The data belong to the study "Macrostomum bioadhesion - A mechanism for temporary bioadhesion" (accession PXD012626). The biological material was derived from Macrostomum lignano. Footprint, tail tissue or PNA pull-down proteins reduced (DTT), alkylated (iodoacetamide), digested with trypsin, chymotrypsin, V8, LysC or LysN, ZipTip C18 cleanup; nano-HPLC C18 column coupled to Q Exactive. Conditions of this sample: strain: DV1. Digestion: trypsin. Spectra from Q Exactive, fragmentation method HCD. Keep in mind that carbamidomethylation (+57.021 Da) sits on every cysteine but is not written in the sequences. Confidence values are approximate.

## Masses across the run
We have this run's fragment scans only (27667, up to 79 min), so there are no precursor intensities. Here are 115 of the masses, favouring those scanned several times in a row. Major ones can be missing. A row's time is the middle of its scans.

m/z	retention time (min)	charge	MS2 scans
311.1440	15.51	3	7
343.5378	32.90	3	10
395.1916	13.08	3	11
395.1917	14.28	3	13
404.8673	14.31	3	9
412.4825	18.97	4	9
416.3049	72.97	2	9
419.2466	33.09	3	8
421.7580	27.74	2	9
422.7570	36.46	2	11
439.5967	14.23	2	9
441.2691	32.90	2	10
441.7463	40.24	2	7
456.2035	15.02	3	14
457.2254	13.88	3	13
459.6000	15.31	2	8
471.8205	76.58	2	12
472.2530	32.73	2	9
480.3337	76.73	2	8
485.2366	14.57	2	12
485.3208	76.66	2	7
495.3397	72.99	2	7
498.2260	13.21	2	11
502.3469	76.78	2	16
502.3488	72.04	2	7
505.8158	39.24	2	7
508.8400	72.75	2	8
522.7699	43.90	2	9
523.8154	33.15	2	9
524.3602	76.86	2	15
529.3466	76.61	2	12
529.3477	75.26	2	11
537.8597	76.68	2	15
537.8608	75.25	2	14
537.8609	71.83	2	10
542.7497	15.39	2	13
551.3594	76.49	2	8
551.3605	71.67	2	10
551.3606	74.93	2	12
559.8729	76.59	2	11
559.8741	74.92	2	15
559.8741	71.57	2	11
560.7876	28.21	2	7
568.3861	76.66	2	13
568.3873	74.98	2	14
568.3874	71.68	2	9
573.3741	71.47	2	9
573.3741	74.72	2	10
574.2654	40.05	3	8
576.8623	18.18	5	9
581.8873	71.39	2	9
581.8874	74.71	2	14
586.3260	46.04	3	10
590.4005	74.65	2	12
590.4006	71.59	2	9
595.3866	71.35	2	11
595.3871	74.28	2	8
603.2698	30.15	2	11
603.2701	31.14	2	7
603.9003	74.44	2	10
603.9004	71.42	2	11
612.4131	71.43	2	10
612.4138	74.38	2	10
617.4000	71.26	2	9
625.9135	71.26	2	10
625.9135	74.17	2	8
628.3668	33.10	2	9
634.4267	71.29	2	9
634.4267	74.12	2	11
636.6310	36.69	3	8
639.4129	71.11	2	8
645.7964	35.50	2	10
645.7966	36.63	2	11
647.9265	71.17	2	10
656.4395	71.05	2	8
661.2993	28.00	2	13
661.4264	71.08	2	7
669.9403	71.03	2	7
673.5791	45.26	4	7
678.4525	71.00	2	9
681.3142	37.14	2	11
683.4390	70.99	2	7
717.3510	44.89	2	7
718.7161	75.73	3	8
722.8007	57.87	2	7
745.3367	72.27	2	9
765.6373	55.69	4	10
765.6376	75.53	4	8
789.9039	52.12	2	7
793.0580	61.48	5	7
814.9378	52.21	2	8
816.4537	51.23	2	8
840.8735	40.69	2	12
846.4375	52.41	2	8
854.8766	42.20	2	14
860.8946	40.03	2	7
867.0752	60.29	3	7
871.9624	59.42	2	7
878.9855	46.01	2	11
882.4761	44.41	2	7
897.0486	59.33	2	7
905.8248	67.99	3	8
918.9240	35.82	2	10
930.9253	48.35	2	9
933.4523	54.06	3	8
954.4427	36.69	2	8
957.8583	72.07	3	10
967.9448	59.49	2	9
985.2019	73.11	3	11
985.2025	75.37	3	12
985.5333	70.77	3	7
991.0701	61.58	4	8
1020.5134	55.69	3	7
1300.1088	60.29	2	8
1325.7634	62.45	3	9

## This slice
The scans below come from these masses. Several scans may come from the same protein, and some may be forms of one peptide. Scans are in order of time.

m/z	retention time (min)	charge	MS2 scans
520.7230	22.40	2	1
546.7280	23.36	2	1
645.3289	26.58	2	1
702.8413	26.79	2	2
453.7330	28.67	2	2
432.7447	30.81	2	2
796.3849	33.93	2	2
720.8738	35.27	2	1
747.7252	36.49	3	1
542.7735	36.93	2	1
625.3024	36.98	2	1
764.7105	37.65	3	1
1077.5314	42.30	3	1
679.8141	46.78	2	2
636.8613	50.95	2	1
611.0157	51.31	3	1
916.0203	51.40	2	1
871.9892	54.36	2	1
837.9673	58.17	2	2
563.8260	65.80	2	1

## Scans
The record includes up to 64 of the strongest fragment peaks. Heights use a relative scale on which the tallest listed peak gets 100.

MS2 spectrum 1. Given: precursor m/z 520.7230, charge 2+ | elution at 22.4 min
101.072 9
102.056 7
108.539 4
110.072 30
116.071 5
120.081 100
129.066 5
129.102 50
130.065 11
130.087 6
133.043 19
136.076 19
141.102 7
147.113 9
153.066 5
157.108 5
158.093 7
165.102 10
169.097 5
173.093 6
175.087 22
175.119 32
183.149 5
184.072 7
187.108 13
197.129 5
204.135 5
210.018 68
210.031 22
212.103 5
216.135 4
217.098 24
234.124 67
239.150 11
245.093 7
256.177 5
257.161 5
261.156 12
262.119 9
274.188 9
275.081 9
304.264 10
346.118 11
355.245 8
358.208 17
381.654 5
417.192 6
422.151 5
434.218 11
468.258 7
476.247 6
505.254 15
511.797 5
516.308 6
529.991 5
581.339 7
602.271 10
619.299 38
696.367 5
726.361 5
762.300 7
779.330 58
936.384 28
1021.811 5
Labelled peaks: 120.081 imm F | 133.043 imm C(cam) | 157.108 y1-H2O | 158.093 y1-NH3 | 175.119 y1 | 234.124 a2 | 245.093 b2-NH3 | 256.177 y2-H2O | 257.161 y2-NH3 | 262.119 b2 | 274.188 y2 | 275.081 internal-CN | 346.118 internal-CNA | 381.654 y6-NH3^2+ | 417.192 y3-NH3 | 422.151 b3 | 434.218 y3 | 505.254 y4 | 602.271 y5-NH3 | 619.299 y5 | 762.300 y6-NH3 | 779.330 y6
Possible peptides:
1. NFCNACVR 0.99
From: DUF1330 domain-containing protein (A0A1I8IW70)

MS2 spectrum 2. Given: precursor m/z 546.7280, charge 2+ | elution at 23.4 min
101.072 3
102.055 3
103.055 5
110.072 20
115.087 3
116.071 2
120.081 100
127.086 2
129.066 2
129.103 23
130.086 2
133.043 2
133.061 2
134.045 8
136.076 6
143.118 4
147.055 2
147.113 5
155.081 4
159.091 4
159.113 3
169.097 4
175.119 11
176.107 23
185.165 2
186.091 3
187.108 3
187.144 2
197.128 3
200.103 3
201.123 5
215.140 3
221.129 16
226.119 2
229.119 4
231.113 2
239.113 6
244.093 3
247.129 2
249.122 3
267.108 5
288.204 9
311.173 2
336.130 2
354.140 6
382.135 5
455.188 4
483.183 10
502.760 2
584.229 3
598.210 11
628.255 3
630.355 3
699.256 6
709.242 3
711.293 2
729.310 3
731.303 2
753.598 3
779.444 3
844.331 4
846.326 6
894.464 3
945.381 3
Labelled peaks: 102.055 imm E | 110.072 imm H | 120.081 imm F | 134.045 y1 | 221.129 a2 | 229.119 y2-H2O | 231.113 b2-H2O | 239.113 internal-TH | 247.129 y2 | 249.122 b2 | 267.108 internal-HE | 336.130 internal-DTH-H2O | 354.140 internal-DTH | 382.135 internal-HED | 455.188 internal-TDTH | 483.183 internal-DTHE | 628.255 y5 | 711.293 y6-H2O | 729.310 y6 | 731.303 b6 | 844.331 y7 | 846.326 b7 | 945.381 y8
Possible peptides:
1. FTDTHEDLD 0.95
From: EF-hand domain-containing protein (BOX15_Mlig029894g3, A0A267GMP6)

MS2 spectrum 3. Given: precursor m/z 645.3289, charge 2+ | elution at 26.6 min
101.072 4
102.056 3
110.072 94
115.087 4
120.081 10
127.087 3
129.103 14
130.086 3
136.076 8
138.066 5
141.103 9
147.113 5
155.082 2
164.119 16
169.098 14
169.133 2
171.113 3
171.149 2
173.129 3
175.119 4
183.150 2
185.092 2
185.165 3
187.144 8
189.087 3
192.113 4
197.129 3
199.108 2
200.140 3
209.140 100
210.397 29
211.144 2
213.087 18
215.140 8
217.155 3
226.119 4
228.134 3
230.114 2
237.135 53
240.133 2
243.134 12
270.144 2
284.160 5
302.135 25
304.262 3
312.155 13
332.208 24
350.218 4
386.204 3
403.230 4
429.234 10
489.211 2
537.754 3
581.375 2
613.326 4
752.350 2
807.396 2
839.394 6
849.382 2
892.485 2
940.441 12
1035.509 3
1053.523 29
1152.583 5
Labelled peaks: 102.056 imm E | 110.072 imm H | 136.076 imm Y | 187.144 internal-LT-CO | 189.087 internal-TS | 197.129 internal-LT-H2O | 209.140 a2 | 215.140 internal-LT | 237.135 b2 | 332.208 b3-H2O | 350.218 b3 | 386.204 y3-NH3 | 403.230 y3 | 752.350 y6 | 839.394 y7 | 940.441 y8 | 1035.509 y9-H2O | 1053.523 y9 | 1152.583 y10
Possible peptides:
1. HVLTSYGERLD 0.99
From: EF-hand domain-containing protein (BOX15_Mlig029894g3, A0A267GMP6)

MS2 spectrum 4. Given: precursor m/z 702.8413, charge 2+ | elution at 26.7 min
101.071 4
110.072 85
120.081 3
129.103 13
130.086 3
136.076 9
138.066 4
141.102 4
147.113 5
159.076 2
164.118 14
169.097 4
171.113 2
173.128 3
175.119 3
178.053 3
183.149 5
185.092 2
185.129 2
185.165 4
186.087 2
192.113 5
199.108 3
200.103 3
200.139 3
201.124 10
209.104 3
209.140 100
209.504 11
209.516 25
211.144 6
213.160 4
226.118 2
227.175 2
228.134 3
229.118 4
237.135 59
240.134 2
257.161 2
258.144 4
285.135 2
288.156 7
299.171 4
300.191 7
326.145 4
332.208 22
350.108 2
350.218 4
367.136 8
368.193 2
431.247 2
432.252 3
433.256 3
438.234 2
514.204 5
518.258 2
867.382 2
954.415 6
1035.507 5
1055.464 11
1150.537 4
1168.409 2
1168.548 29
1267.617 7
Compared with scan 3, the neutral mass is about 115.02 Da heavier. Shared peaks include scan 3's b2 and b3. Moved by the same mass: that scan's y3 to 518.258 (y4 here), y6 to 867.382 (y7 here), y7 to 954.415 (y8 here), y8 to 1055.464 (y9 here), y9 to 1168.548 (y10 here).
Labelled peaks: 110.072 imm H | 136.076 imm Y | 185.165 internal-VL-CO | 201.124 internal-LD-CO | 209.140 a2 | 213.160 internal-VL | 229.118 internal-LD | 237.135 b2 | 332.208 b3-H2O | 350.218 b3 | 433.256 b4-H2O | 518.258 y4 | 867.382 y7 | 954.415 y8 | 1055.464 y9 | 1150.537 y10-H2O | 1168.548 y10 | 1267.617 y11
Possible peptides:
1. HVLTSYGERLDD 0.99
From: EF-hand domain-containing protein (BOX15_Mlig029894g3, A0A267GMP6)

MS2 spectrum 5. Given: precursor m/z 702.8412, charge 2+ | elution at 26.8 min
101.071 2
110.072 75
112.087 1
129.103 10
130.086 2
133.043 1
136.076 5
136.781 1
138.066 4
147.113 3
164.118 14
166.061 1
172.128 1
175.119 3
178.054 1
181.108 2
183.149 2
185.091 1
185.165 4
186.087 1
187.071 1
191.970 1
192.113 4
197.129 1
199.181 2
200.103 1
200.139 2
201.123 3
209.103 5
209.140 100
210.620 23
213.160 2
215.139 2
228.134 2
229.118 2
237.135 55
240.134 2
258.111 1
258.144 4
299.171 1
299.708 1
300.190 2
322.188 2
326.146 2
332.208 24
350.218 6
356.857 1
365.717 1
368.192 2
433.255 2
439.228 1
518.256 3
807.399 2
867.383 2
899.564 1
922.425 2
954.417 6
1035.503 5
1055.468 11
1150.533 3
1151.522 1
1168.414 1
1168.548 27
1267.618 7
Same precursor as scan 4 and at about the same time. Shared peaks include that scan's b2, b3, y4, y7, y8, y9, y10 and y11.
Labelled peaks: 110.072 imm H | 112.087 imm R-NH3 | 136.076 imm Y | 185.165 internal-VL-CO | 187.071 internal-GE | 197.129 internal-LT-H2O | 201.123 internal-LD-CO | 209.140 a2 | 213.160 internal-VL | 215.139 internal-LT | 229.118 internal-LD | 237.135 b2 | 332.208 b3-H2O | 350.218 b3 | 433.255 b4-H2O | 518.256 y4 | 867.383 y7 | 954.417 y8 | 1055.468 y9 | 1150.533 y10-H2O | 1151.522 y10-NH3 | 1168.548 y10 | 1267.618 y11
Possible peptides:
1. HVLTSYGERLDD 0.99
From: EF-hand domain-containing protein (BOX15_Mlig029894g3, A0A267GMP6)

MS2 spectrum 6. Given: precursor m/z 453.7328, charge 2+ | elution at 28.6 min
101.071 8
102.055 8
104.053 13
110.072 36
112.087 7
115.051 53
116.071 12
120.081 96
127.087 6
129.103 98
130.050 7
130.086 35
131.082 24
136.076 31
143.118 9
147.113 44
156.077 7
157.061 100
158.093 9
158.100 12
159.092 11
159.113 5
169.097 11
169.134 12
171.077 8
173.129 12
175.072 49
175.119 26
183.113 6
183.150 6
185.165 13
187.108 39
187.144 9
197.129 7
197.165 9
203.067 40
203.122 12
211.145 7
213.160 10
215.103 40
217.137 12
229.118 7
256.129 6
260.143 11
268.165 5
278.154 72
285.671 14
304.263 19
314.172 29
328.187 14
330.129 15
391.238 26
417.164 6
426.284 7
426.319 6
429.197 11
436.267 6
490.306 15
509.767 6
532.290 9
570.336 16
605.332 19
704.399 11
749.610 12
Labelled peaks: 104.053 imm M | 129.103 y1-H2O | 130.086 y1-NH3 | 147.113 y1 | 175.072 a2 | 203.067 b2 | 260.143 y2-H2O | 278.154 y2 | 314.172 internal-VDV | 328.187 internal-DVI | 330.129 internal-DVD | 391.238 y3 | 417.164 b4 | 429.197 internal-DVDV | 490.306 y4 | 605.332 y5 | 704.399 y6
Possible peptides:
1. SDVDVIMK 0.99
From: EF-hand domain-containing protein (BOX15_Mlig029894g3, A0A267GMP6)

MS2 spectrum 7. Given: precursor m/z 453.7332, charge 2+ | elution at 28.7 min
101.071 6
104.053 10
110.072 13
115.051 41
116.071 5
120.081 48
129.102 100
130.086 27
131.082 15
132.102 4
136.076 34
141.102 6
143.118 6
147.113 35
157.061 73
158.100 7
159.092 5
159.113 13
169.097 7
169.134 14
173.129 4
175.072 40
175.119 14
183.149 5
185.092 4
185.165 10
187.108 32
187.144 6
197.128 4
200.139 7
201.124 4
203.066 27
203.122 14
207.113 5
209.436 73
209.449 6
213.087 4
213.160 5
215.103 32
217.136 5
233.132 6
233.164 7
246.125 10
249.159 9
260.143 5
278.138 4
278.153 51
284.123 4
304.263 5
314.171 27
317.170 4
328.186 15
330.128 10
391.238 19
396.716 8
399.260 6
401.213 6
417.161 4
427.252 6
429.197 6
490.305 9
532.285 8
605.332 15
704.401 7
Same precursor as scan 6 and at about the same time. Shared peaks include that scan's b2, b4, y1, y2, y3, y4, y5 and y6.
Labelled peaks: 104.053 imm M | 129.102 y1-H2O | 130.086 y1-NH3 | 147.113 y1 | 175.072 a2 | 203.066 b2 | 260.143 y2-H2O | 278.153 y2 | 284.123 b3-H2O | 314.171 internal-VDV | 328.186 internal-DVI | 330.128 internal-DVD | 391.238 y3 | 401.213 y7-H2O^2+ | 417.161 b4 | 427.252 internal-VDVI | 429.197 internal-DVDV | 490.305 y4 | 605.332 y5 | 704.401 y6
Possible peptides:
1. SDVDVIMK 0.99
From: EF-hand domain-containing protein (BOX15_Mlig029894g3, A0A267GMP6)

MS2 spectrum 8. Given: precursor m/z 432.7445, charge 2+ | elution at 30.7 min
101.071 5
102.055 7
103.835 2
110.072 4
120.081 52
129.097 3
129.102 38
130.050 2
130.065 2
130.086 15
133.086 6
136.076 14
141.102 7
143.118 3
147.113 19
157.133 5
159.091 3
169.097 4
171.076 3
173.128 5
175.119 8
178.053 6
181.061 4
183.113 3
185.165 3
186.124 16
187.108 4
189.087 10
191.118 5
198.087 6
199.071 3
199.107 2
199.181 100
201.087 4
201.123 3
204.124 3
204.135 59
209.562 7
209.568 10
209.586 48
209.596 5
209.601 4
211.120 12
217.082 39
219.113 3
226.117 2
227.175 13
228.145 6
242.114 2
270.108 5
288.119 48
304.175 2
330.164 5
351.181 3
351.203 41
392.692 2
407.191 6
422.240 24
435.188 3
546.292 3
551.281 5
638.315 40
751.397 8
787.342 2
Labelled peaks: 102.055 imm E | 120.081 imm F | 129.102 y1-H2O | 130.086 y1-NH3 | 147.113 y1 | 173.128 internal-LS-CO | 183.113 internal-LS-H2O | 186.124 y2-H2O | 187.108 y2-NH3 | 189.087 internal-SE-CO | 191.118 internal-AF-CO | 199.071 internal-SE-H2O | 199.181 a2 | 201.087 internal-EA | 201.123 internal-LS | 204.135 y2 | 217.082 internal-SE | 219.113 internal-AF | 227.175 b2 | 270.108 internal-SEA-H2O | 288.119 internal-SEA | 330.164 internal-LSE | 351.203 y3 | 422.240 y4 | 435.188 internal-SEAF | 551.281 y5 | 638.315 y6 | 751.397 y7
Possible peptides:
1. LLSEAFGK 0.99
From: Prohibitin (BOX15_Mlig007060g1, A0A267DEF5)

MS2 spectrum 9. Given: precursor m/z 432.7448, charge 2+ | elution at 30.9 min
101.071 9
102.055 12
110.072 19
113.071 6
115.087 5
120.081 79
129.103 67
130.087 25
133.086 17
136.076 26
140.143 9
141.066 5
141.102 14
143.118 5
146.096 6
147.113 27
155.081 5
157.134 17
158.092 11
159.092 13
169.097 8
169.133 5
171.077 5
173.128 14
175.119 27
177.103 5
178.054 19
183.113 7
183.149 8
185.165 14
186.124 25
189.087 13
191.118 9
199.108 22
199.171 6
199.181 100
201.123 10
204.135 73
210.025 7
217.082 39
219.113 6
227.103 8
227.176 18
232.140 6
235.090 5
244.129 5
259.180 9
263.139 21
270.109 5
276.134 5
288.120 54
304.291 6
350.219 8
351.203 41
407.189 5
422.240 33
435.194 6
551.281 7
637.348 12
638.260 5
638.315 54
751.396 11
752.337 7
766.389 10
The same precursor as scan 8 and at about the same time. Shared peaks include that scan's b2, y1, y2, y3, y4, y5, y6 and y7.
Labelled peaks: 102.055 imm E | 120.081 imm F | 129.103 y1-H2O | 130.087 y1-NH3 | 147.113 y1 | 173.128 internal-LS-CO | 183.113 internal-LS-H2O | 186.124 y2-H2O | 189.087 internal-SE-CO | 191.118 internal-AF-CO | 199.181 a2 | 201.123 internal-LS | 204.135 y2 | 217.082 internal-SE | 219.113 internal-AF | 227.176 b2 | 270.109 internal-SEA-H2O | 276.134 internal-AFG | 288.120 internal-SEA | 351.203 y3 | 422.240 y4 | 551.281 y5 | 638.315 y6 | 751.396 y7
Possible peptides:
1. LLSEAFGK 0.99
From: Prohibitin (BOX15_Mlig007060g1, A0A267DEF5)

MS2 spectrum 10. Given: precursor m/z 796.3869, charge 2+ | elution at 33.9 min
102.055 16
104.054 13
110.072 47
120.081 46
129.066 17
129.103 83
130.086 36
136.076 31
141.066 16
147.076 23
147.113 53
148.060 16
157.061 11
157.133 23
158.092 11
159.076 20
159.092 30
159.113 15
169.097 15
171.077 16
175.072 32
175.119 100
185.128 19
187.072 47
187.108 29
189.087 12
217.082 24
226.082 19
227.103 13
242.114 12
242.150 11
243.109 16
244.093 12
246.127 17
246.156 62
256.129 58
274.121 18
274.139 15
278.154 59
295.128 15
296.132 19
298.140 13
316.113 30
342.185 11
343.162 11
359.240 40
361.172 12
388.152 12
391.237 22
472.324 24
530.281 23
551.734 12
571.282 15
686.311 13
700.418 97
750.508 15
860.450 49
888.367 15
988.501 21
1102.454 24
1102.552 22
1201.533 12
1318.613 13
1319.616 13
Relative to scan 7, this peptide measures about 685.31 Da heavier. Shared peaks include that scan's y1, y2 and y3. Moved by the same mass: that scan's b2 to 888.367 (b8 here), b4 to 1102.454 (b10 here).
Labelled peaks: 102.055 imm E | 104.054 imm M | 129.103 y1-H2O | 130.086 y1-NH3 | 147.113 y1 | 159.076 a2 | 187.072 b2 | 278.154 y2 | 391.237 y3 | 551.734 b10^2+ | 571.282 b5 | 686.311 b6 | 888.367 b8 | 1102.454 b10 | 1201.533 b11
Possible peptides:
1. GERLDDSDVDVIMK 0.99
From: EF-hand domain-containing protein (BOX15_Mlig029894g3, A0A267GMP6)

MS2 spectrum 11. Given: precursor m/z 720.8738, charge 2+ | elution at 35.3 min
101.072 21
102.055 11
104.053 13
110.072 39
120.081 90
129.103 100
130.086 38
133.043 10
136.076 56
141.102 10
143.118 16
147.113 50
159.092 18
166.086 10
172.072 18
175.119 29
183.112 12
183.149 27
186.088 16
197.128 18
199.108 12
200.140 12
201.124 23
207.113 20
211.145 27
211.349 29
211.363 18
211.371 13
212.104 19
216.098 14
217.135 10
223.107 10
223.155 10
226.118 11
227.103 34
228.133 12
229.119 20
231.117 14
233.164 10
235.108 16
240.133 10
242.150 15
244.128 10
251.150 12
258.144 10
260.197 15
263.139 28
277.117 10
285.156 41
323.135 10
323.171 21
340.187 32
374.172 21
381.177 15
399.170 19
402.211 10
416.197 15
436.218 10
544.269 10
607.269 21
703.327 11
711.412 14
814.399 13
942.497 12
Labelled peaks: 102.055 imm E | 120.081 imm F | 129.103 y1-H2O | 130.086 y1-NH3 | 136.076 imm Y | 147.113 y1 | 201.124 a2 | 229.119 b2 | 258.144 a3 | 260.197 y2 | 814.399 y6 | 942.497 y7
Possible peptides:
1. LDGNVKYEDFIK 0.65
2. none of these 0.35
From: EF-hand domain-containing protein (BOX15_Mlig029894g3, A0A267GMP6), if the peptide is right

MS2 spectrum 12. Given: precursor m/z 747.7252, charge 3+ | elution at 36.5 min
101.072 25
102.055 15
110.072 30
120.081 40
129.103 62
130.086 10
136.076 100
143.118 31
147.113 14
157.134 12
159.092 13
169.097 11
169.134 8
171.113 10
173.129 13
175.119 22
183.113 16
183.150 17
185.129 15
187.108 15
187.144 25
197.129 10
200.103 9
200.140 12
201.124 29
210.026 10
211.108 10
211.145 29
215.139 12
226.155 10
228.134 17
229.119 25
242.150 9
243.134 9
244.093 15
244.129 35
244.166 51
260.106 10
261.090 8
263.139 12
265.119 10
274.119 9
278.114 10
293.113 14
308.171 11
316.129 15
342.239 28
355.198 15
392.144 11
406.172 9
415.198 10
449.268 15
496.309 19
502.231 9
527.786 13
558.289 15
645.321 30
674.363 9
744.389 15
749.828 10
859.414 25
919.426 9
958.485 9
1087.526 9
Labelled peaks: nothing assigned
Possible peptides: not identified
Part of the spectrum fits: AVHKVNLYEVEVDVSGQEPK [z=3] - 147.113 y1 | 171.113 b2 | 244.166 y2 | 308.171 b3 | 558.289 y5 | 645.321 y6 | 744.389 y7 | 859.414 y8 | 958.485 y9 | 1087.526 y10

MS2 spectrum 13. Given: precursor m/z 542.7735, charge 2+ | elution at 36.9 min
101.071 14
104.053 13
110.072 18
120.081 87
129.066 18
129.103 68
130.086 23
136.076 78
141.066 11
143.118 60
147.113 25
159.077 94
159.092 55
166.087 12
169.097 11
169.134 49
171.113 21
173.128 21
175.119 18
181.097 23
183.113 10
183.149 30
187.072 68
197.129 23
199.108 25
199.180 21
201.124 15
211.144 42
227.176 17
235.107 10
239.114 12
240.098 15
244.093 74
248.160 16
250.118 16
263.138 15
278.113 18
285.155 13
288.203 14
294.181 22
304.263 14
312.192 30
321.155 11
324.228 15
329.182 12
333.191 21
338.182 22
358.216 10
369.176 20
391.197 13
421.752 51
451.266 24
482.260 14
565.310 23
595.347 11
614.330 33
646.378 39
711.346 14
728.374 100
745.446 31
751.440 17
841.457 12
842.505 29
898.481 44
Labelled peaks: 136.076 imm Y | 159.077 a2 | 187.072 b2 | 244.093 b3 | 285.155 internal-GIN | 321.155 y2-NH3 | 338.182 y2 | 391.197 internal-INY | 451.266 y3 | 614.330 y4 | 711.346 y5-NH3 | 728.374 y5 | 841.457 y6 | 898.481 y7
Possible peptides:
1. DAGINYIRY 0.99
From: ATP synthase subunit epsilon, mitochondrial (BOX15_Mlig013170g3, A0A267G1V7)

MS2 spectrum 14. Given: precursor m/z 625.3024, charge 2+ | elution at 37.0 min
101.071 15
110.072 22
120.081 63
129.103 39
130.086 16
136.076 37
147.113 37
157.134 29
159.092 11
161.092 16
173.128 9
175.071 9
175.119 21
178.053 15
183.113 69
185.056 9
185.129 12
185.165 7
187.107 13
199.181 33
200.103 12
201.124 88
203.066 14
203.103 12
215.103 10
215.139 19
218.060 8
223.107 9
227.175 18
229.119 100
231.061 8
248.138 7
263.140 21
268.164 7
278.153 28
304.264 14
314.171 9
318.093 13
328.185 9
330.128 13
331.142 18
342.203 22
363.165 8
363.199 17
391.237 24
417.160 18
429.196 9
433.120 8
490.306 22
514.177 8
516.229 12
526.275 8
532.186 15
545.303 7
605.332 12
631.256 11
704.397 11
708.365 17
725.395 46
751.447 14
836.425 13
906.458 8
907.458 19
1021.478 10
Compared with scan 10, the neutral mass is about 342.17 Da lighter. Recurring here: scan 10's y1, y2 and y3. Shifted by that mass: scan 10's b5 to 229.119 (b2 here).
Labelled peaks: 129.103 y1-H2O | 130.086 y1-NH3 | 147.113 y1 | 201.124 a2 | 229.119 b2 | 278.153 y2 | 314.171 internal-VDV | 318.093 internal-DDS | 328.185 internal-DVI | 330.128 internal-DVD | 391.237 y3 | 417.160 internal-DSDV | 429.196 internal-DVDV | 433.120 internal-DDSD | 490.306 y4 | 605.332 y5 | 704.397 y6 | 906.458 y8 | 1021.478 y9
Possible peptides:
1. LDDSDVDVIMK 0.99
From: EF-hand domain-containing protein (BOX15_Mlig029894g3, A0A267GMP6)

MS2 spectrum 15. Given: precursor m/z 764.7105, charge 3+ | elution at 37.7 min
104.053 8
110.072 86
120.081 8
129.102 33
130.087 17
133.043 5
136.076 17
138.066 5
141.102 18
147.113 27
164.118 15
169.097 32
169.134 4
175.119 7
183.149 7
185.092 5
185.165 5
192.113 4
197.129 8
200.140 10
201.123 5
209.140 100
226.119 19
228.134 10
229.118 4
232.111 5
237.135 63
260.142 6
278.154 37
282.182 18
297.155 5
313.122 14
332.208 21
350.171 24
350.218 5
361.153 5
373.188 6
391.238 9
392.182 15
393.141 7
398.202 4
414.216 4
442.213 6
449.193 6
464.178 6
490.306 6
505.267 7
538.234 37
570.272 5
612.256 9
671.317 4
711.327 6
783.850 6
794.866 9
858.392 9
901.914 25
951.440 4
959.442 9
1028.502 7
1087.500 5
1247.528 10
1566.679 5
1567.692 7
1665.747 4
Against scan 10, this peptide measures about 700.35 Da heavier. The peaks in common include scan 10's y1, y2 and y3. Moved by the same mass, divided by the ion's charge: scan 10's b10^2+ to 901.914 (b16^2+ here).
Labelled peaks: 104.053 imm M | 110.072 imm H | 129.102 y1-H2O | 130.087 y1-NH3 | 136.076 imm Y | 147.113 y1 | 201.123 internal-LD-CO | 209.140 a2 | 229.118 internal-LD | 237.135 b2 | 260.142 y2-H2O | 278.154 y2 | 332.208 b3-H2O | 350.218 b3 | 391.238 y3 | 490.306 y4 | 794.866 b14^2+ | 901.914 b16^2+ | 951.440 b17^2+ | 1028.502 y18^2+
Possible peptides:
1. HVLTSYGERLDDSDVDVIMK 0.90
From: EF-hand domain-containing protein (BOX15_Mlig029894g3, A0A267GMP6)

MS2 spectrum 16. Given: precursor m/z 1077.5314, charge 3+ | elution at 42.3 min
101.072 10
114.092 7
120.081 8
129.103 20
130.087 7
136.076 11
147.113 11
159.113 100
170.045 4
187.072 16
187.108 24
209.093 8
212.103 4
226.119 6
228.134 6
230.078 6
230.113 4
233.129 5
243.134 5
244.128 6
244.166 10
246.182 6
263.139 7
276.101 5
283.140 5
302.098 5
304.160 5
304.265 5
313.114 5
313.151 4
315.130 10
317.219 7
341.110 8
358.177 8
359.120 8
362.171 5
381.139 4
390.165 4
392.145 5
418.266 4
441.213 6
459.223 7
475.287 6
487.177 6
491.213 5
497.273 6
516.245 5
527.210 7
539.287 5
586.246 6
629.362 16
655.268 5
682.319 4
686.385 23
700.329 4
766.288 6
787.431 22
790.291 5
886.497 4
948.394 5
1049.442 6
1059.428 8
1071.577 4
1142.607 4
Labelled peaks: 101.072 imm Q | 120.081 imm F | 129.103 y1-H2O | 130.087 y1-NH3 | 147.113 y1 | 159.113 y3^2+ | 187.072 internal-GE | 187.108 b2 | 212.103 internal-GPG | 226.119 b3-H2O | 228.134 internal-QV | 230.078 internal-GDG | 230.113 internal-GTA | 243.134 internal-LE | 244.128 b3 | 246.182 y2 | 302.098 internal-DGE | 313.151 internal-TGPG | 315.130 internal-GEQ | 317.219 y3 | 359.120 internal-GDGE | 362.171 internal-FDV | 392.145 internal-EFD | 418.266 y4 | 475.287 y5 | 491.213 internal-VEFD | 527.210 b6-H2O | 629.362 y7 | 655.268 b7-H2O | 686.385 y8 | 787.431 y9 | 886.497 y10 | 1071.577 y12 | 1142.607 y13
Possible peptides:
1. SVGDGEQVEFDVVQGDKGLEAANVTGPGGTAVK 0.90
From: CSD domain-containing protein (BOX15_Mlig026975g2, A0A267GMB9)

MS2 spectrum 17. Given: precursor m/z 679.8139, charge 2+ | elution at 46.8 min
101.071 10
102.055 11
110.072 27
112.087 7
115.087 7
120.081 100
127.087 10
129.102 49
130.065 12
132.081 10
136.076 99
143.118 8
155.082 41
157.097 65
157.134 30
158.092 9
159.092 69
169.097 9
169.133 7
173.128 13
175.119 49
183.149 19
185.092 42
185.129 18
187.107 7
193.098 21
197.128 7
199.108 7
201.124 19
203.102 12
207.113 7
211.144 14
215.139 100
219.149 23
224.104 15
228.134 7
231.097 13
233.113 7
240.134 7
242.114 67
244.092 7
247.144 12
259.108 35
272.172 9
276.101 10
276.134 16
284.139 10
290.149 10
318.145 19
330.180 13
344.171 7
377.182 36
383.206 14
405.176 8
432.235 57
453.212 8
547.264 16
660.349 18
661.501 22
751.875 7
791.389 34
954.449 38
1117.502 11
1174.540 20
Labelled peaks: 112.087 imm R-NH3 | 127.087 internal-PG-CO | 136.076 imm Y | 155.082 internal-PG | 157.097 a2 | 158.092 y1-NH3 | 159.092 imm W | 175.119 y1 | 185.092 b2 | 224.104 b3-H2O | 242.114 b3 | 318.145 internal-PGY | 344.171 y2-NH3 | 377.182 a4 | 405.176 b4 | 432.235 y3 | 547.264 y4 | 660.349 y5 | 791.389 y6 | 954.449 y7 | 1117.502 y8 | 1174.540 y9
Possible peptides:
1. SPGYYMIDAWR 0.99
From: DUF1330 domain-containing protein (A0A1I8IW70)

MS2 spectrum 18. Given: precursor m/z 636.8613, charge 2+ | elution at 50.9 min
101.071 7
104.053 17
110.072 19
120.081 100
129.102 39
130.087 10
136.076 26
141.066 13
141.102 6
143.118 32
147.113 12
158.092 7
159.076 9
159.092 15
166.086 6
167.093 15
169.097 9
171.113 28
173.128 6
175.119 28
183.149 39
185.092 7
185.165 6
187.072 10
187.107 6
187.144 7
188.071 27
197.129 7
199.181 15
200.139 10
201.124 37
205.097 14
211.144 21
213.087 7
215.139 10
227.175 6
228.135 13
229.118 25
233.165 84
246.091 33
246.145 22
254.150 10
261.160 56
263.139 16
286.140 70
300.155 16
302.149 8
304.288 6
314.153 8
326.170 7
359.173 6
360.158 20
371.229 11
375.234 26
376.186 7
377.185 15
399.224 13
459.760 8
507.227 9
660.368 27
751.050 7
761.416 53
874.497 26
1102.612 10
Labelled peaks: 143.118 a2 | 158.092 y1-NH3 | 171.113 b2 | 175.119 y1 | 286.140 b3 | 300.155 internal-ADL | 371.229 a4 | 375.234 y3 | 399.224 b4 | 660.368 y6 | 761.416 y7 | 874.497 y8 | 1102.612 y10
Possible peptides:
1. VADLLTGLDSLR 0.99
From: Presequence protease, mitochondrial (A0A1I8IVK0)

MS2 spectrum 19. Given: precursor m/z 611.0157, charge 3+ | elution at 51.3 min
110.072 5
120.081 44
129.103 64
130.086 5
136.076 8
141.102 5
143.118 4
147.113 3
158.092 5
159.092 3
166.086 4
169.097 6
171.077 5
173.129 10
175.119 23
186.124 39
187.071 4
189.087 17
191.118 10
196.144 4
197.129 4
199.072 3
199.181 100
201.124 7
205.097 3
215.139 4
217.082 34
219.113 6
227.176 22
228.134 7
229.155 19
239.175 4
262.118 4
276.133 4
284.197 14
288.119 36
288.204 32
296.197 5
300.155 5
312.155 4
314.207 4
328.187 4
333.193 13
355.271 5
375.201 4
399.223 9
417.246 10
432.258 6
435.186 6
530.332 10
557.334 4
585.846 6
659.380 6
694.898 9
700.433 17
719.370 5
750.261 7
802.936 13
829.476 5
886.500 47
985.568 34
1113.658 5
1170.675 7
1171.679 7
Relative to scan 9, this peptide measures about 966.55 Da heavier. Shared peaks include that scan's b2. Shifted by that mass: that scan's y1 to 1113.658 (y10 here), y2 to 1170.675 (y11 here).
Labelled peaks: 120.081 imm F | 158.092 y1-NH3 | 173.129 internal-LS-CO | 175.119 y1 | 186.124 internal-GK | 187.071 internal-GE | 189.087 internal-SE-CO | 191.118 internal-AF-CO | 199.072 internal-SE-H2O | 199.181 a2 | 201.124 internal-LS | 205.097 internal-FG | 217.082 internal-SE | 219.113 internal-AF | 227.176 b2 | 276.133 internal-AFG | 284.197 internal-GLI | 288.119 internal-SEA | 288.204 y2 | 296.197 b3-H2O | 300.155 internal-EGL | 314.207 b3 | 333.193 internal-FGK | 417.246 y3 | 432.258 internal-FGKV | 435.186 internal-SEAF | 530.332 y4 | 557.334 y10^2+ | 585.846 y11^2+ | 659.380 y12^2+ | 694.898 y13^2+ | 700.433 y6 | 802.936 y15^2+ | 829.476 y7 | 886.500 y8 | 985.568 y9 | 1113.658 y10 | 1170.675 y11 | 1171.679 y11 isotope
Possible peptides:
1. LLSEAFGKVGEGLIELR 0.99
From: Prohibitin (BOX15_Mlig007060g1, A0A267DEF5)

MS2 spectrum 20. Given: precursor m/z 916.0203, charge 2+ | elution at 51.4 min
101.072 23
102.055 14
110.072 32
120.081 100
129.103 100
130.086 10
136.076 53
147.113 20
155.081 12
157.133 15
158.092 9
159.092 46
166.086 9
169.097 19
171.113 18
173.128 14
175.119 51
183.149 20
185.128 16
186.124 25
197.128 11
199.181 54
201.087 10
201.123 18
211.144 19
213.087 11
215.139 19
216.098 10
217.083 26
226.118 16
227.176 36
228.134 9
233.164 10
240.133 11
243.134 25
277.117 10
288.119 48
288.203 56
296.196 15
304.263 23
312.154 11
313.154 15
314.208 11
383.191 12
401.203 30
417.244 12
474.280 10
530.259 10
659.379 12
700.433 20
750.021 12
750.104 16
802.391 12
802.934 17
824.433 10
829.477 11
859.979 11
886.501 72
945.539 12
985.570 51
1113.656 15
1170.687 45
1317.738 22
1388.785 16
Same neutral mass as scan 19, in a different charge state and at about the same time. Shared peaks include that scan's y6, y7, y8, y9, y10, y11, y12^2+ and y15^2+.
Labelled peaks: 102.055 imm E | 120.081 imm F | 158.092 y1-NH3 | 171.113 internal-GL | 173.128 internal-LS-CO | 175.119 y1 | 186.124 internal-GK | 199.181 a2 | 201.087 internal-EA | 201.123 internal-LS | 215.139 internal-IE-CO | 217.083 internal-SE | 227.176 b2 | 243.134 internal-IE | 288.119 internal-SEA | 288.203 y2 | 296.196 b3-H2O | 314.208 b3 | 401.203 internal-LSEA | 417.244 y3 | 659.379 y12^2+ | 700.433 y6 | 802.934 y15^2+ | 829.477 y7 | 886.501 y8 | 945.539 b9 | 985.570 y9 | 1113.656 y10 | 1170.687 y11 | 1317.738 y12 | 1388.785 y13
Possible peptides:
1. LLSEAFGKVGEGLIELR 0.99
From: Prohibitin (BOX15_Mlig007060g1, A0A267DEF5)

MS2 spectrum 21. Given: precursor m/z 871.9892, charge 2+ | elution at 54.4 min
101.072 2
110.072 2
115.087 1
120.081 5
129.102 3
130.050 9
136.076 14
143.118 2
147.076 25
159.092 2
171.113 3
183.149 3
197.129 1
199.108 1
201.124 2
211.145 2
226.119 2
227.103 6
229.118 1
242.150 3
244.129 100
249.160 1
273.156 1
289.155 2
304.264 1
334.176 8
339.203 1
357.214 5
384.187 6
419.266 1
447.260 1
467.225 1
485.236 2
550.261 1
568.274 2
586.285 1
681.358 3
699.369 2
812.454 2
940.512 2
Labelled peaks: 101.072 imm Q | 130.050 y1-NH3 | 136.076 imm Y | 143.118 a2 | 147.076 y1 | 171.113 b2 | 183.149 internal-LP-CO | 199.108 internal-PT | 211.145 internal-LP | 226.119 y2-H2O | 227.103 y2-NH3 | 242.150 internal-LQ | 244.129 y2 | 334.176 b3 | 339.203 y3-H2O | 357.214 y3 | 384.187 internal-PTGQ | 419.266 a4 | 447.260 b4 | 485.236 internal-PTGQT | 586.285 internal-PTGQTT
Possible peptides:
1. VAYLPTGQTTLLQLPQ 0.80
2. none of these 0.20
From: Prohibitin (BOX15_Mlig007060g1, A0A267DEF5), if the peptide is right

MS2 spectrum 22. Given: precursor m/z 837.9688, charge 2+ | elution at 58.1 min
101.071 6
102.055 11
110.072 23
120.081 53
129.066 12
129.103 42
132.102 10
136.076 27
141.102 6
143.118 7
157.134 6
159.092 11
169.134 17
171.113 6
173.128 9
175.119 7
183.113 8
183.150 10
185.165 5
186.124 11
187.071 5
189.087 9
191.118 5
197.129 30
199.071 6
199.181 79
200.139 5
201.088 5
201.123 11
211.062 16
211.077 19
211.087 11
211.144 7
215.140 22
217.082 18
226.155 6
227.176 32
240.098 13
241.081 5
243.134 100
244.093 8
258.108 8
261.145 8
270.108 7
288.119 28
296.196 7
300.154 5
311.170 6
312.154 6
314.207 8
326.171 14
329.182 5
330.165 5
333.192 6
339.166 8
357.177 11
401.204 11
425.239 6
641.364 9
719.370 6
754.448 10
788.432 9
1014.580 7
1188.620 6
Against scan 19, the neutral mass is about 156.10 Da lighter. Shared peaks include that scan's b2 and b3. Shifted by that mass: that scan's y2 to 132.102 (y1 here), y3 to 261.145 (y2 here), y11 to 1014.580 (y10 here).
Labelled peaks: 102.055 imm E | 120.081 imm F | 132.102 y1 | 199.181 a2 | 227.176 b2 | 243.134 y2-H2O | 244.093 internal-GEG | 261.145 y2 | 270.108 internal-SEA-H2O | 288.119 internal-SEA | 296.196 b3-H2O | 300.154 internal-EGL | 312.154 internal-LSE-H2O | 314.207 b3 | 330.165 internal-LSE | 333.192 internal-FGK | 357.177 internal-GEGL | 401.204 internal-LSEA | 425.239 b4-H2O | 1014.580 y10 | 1188.620 b12
Possible peptides:
1. LLSEAFGKVGEGLIEL 0.80
2. none of these 0.20
From: Prohibitin (BOX15_Mlig007060g1, A0A267DEF5), if the peptide is right

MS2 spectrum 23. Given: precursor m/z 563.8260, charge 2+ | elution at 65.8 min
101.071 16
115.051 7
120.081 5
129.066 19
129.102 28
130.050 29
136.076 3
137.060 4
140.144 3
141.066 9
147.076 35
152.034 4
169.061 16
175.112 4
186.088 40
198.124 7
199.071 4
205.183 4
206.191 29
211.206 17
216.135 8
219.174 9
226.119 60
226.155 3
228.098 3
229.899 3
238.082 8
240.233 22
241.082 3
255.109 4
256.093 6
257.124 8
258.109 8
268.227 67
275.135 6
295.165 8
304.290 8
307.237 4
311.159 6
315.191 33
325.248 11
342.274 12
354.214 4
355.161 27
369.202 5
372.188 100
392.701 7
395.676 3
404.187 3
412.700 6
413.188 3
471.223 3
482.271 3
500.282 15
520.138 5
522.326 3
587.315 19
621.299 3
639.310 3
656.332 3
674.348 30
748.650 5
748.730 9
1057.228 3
Labelled peaks: nothing assigned
Possible peptides: no reliable match

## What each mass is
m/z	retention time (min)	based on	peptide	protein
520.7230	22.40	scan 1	NFCNACVR	DUF1330 domain-containing protein (A0A1I8IW70)
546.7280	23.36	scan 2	FTDTHEDLD	EF-hand domain-containing protein (A0A267GMP6)
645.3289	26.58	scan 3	HVLTSYGERLD	EF-hand domain-containing protein (A0A267GMP6)
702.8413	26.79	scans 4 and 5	HVLTSYGERLDD	EF-hand domain-containing protein (A0A267GMP6)
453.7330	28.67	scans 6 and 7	SDVDVIMK	EF-hand domain-containing protein (A0A267GMP6)
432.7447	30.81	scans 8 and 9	LLSEAFGK	Prohibitin (A0A267DEF5)
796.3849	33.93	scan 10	GERLDDSDVDVIMK	EF-hand domain-containing protein (A0A267GMP6)
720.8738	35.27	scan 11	LDGNVKYEDFIK (uncertain)	EF-hand domain-containing protein (A0A267GMP6), if the peptide is right
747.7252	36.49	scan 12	unlabelled	-
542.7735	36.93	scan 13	DAGINYIRY	ATP synthase subunit epsilon, mitochondrial (A0A267G1V7)
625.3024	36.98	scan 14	LDDSDVDVIMK	EF-hand domain-containing protein (A0A267GMP6)
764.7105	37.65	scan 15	HVLTSYGERLDDSDVDVIMK	EF-hand domain-containing protein (A0A267GMP6)
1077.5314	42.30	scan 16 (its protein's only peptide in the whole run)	SVGDGEQVEFDVVQGDKGLEAANVTGPGGTAVK	CSD domain-containing protein (A0A267GMB9) (rests on one peptide)
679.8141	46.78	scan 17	SPGYYMIDAWR	DUF1330 domain-containing protein (A0A1I8IW70)
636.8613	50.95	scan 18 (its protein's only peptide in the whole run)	VADLLTGLDSLR	Presequence protease, mitochondrial (A0A1I8IVK0) (rests on one peptide)
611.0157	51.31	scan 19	LLSEAFGKVGEGLIELR	Prohibitin (A0A267DEF5)
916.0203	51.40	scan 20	LLSEAFGKVGEGLIELR	Prohibitin (A0A267DEF5)
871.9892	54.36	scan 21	VAYLPTGQTTLLQLPQ (uncertain)	Prohibitin (A0A267DEF5), if the peptide is right
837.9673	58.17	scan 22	LLSEAFGKVGEGLIEL (uncertain)	Prohibitin (A0A267DEF5), if the peptide is right
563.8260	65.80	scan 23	unlabelled	-

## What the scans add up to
- Scans 1 and 17: 2 peptides of DUF1330 domain-containing protein (A0A1I8IW70). These scans cover residues 31-38 and 166-176 of its 214 residues.
- Scans 2, 3, 4, 5, 6, 7, 10, 14 and 15: 7 peptides of EF-hand domain-containing protein (BOX15_Mlig029894g3, A0A267GMP6). These scans cover residues 158-186 of its 204 residues. Scan 11 may belong here too.
- Scans 8, 9, 19 and 20: 2 peptides of Prohibitin (BOX15_Mlig007060g1, A0A267DEF5). These scans cover residues 227-243 of its 276 residues. Scans 21 and 22 may belong here too.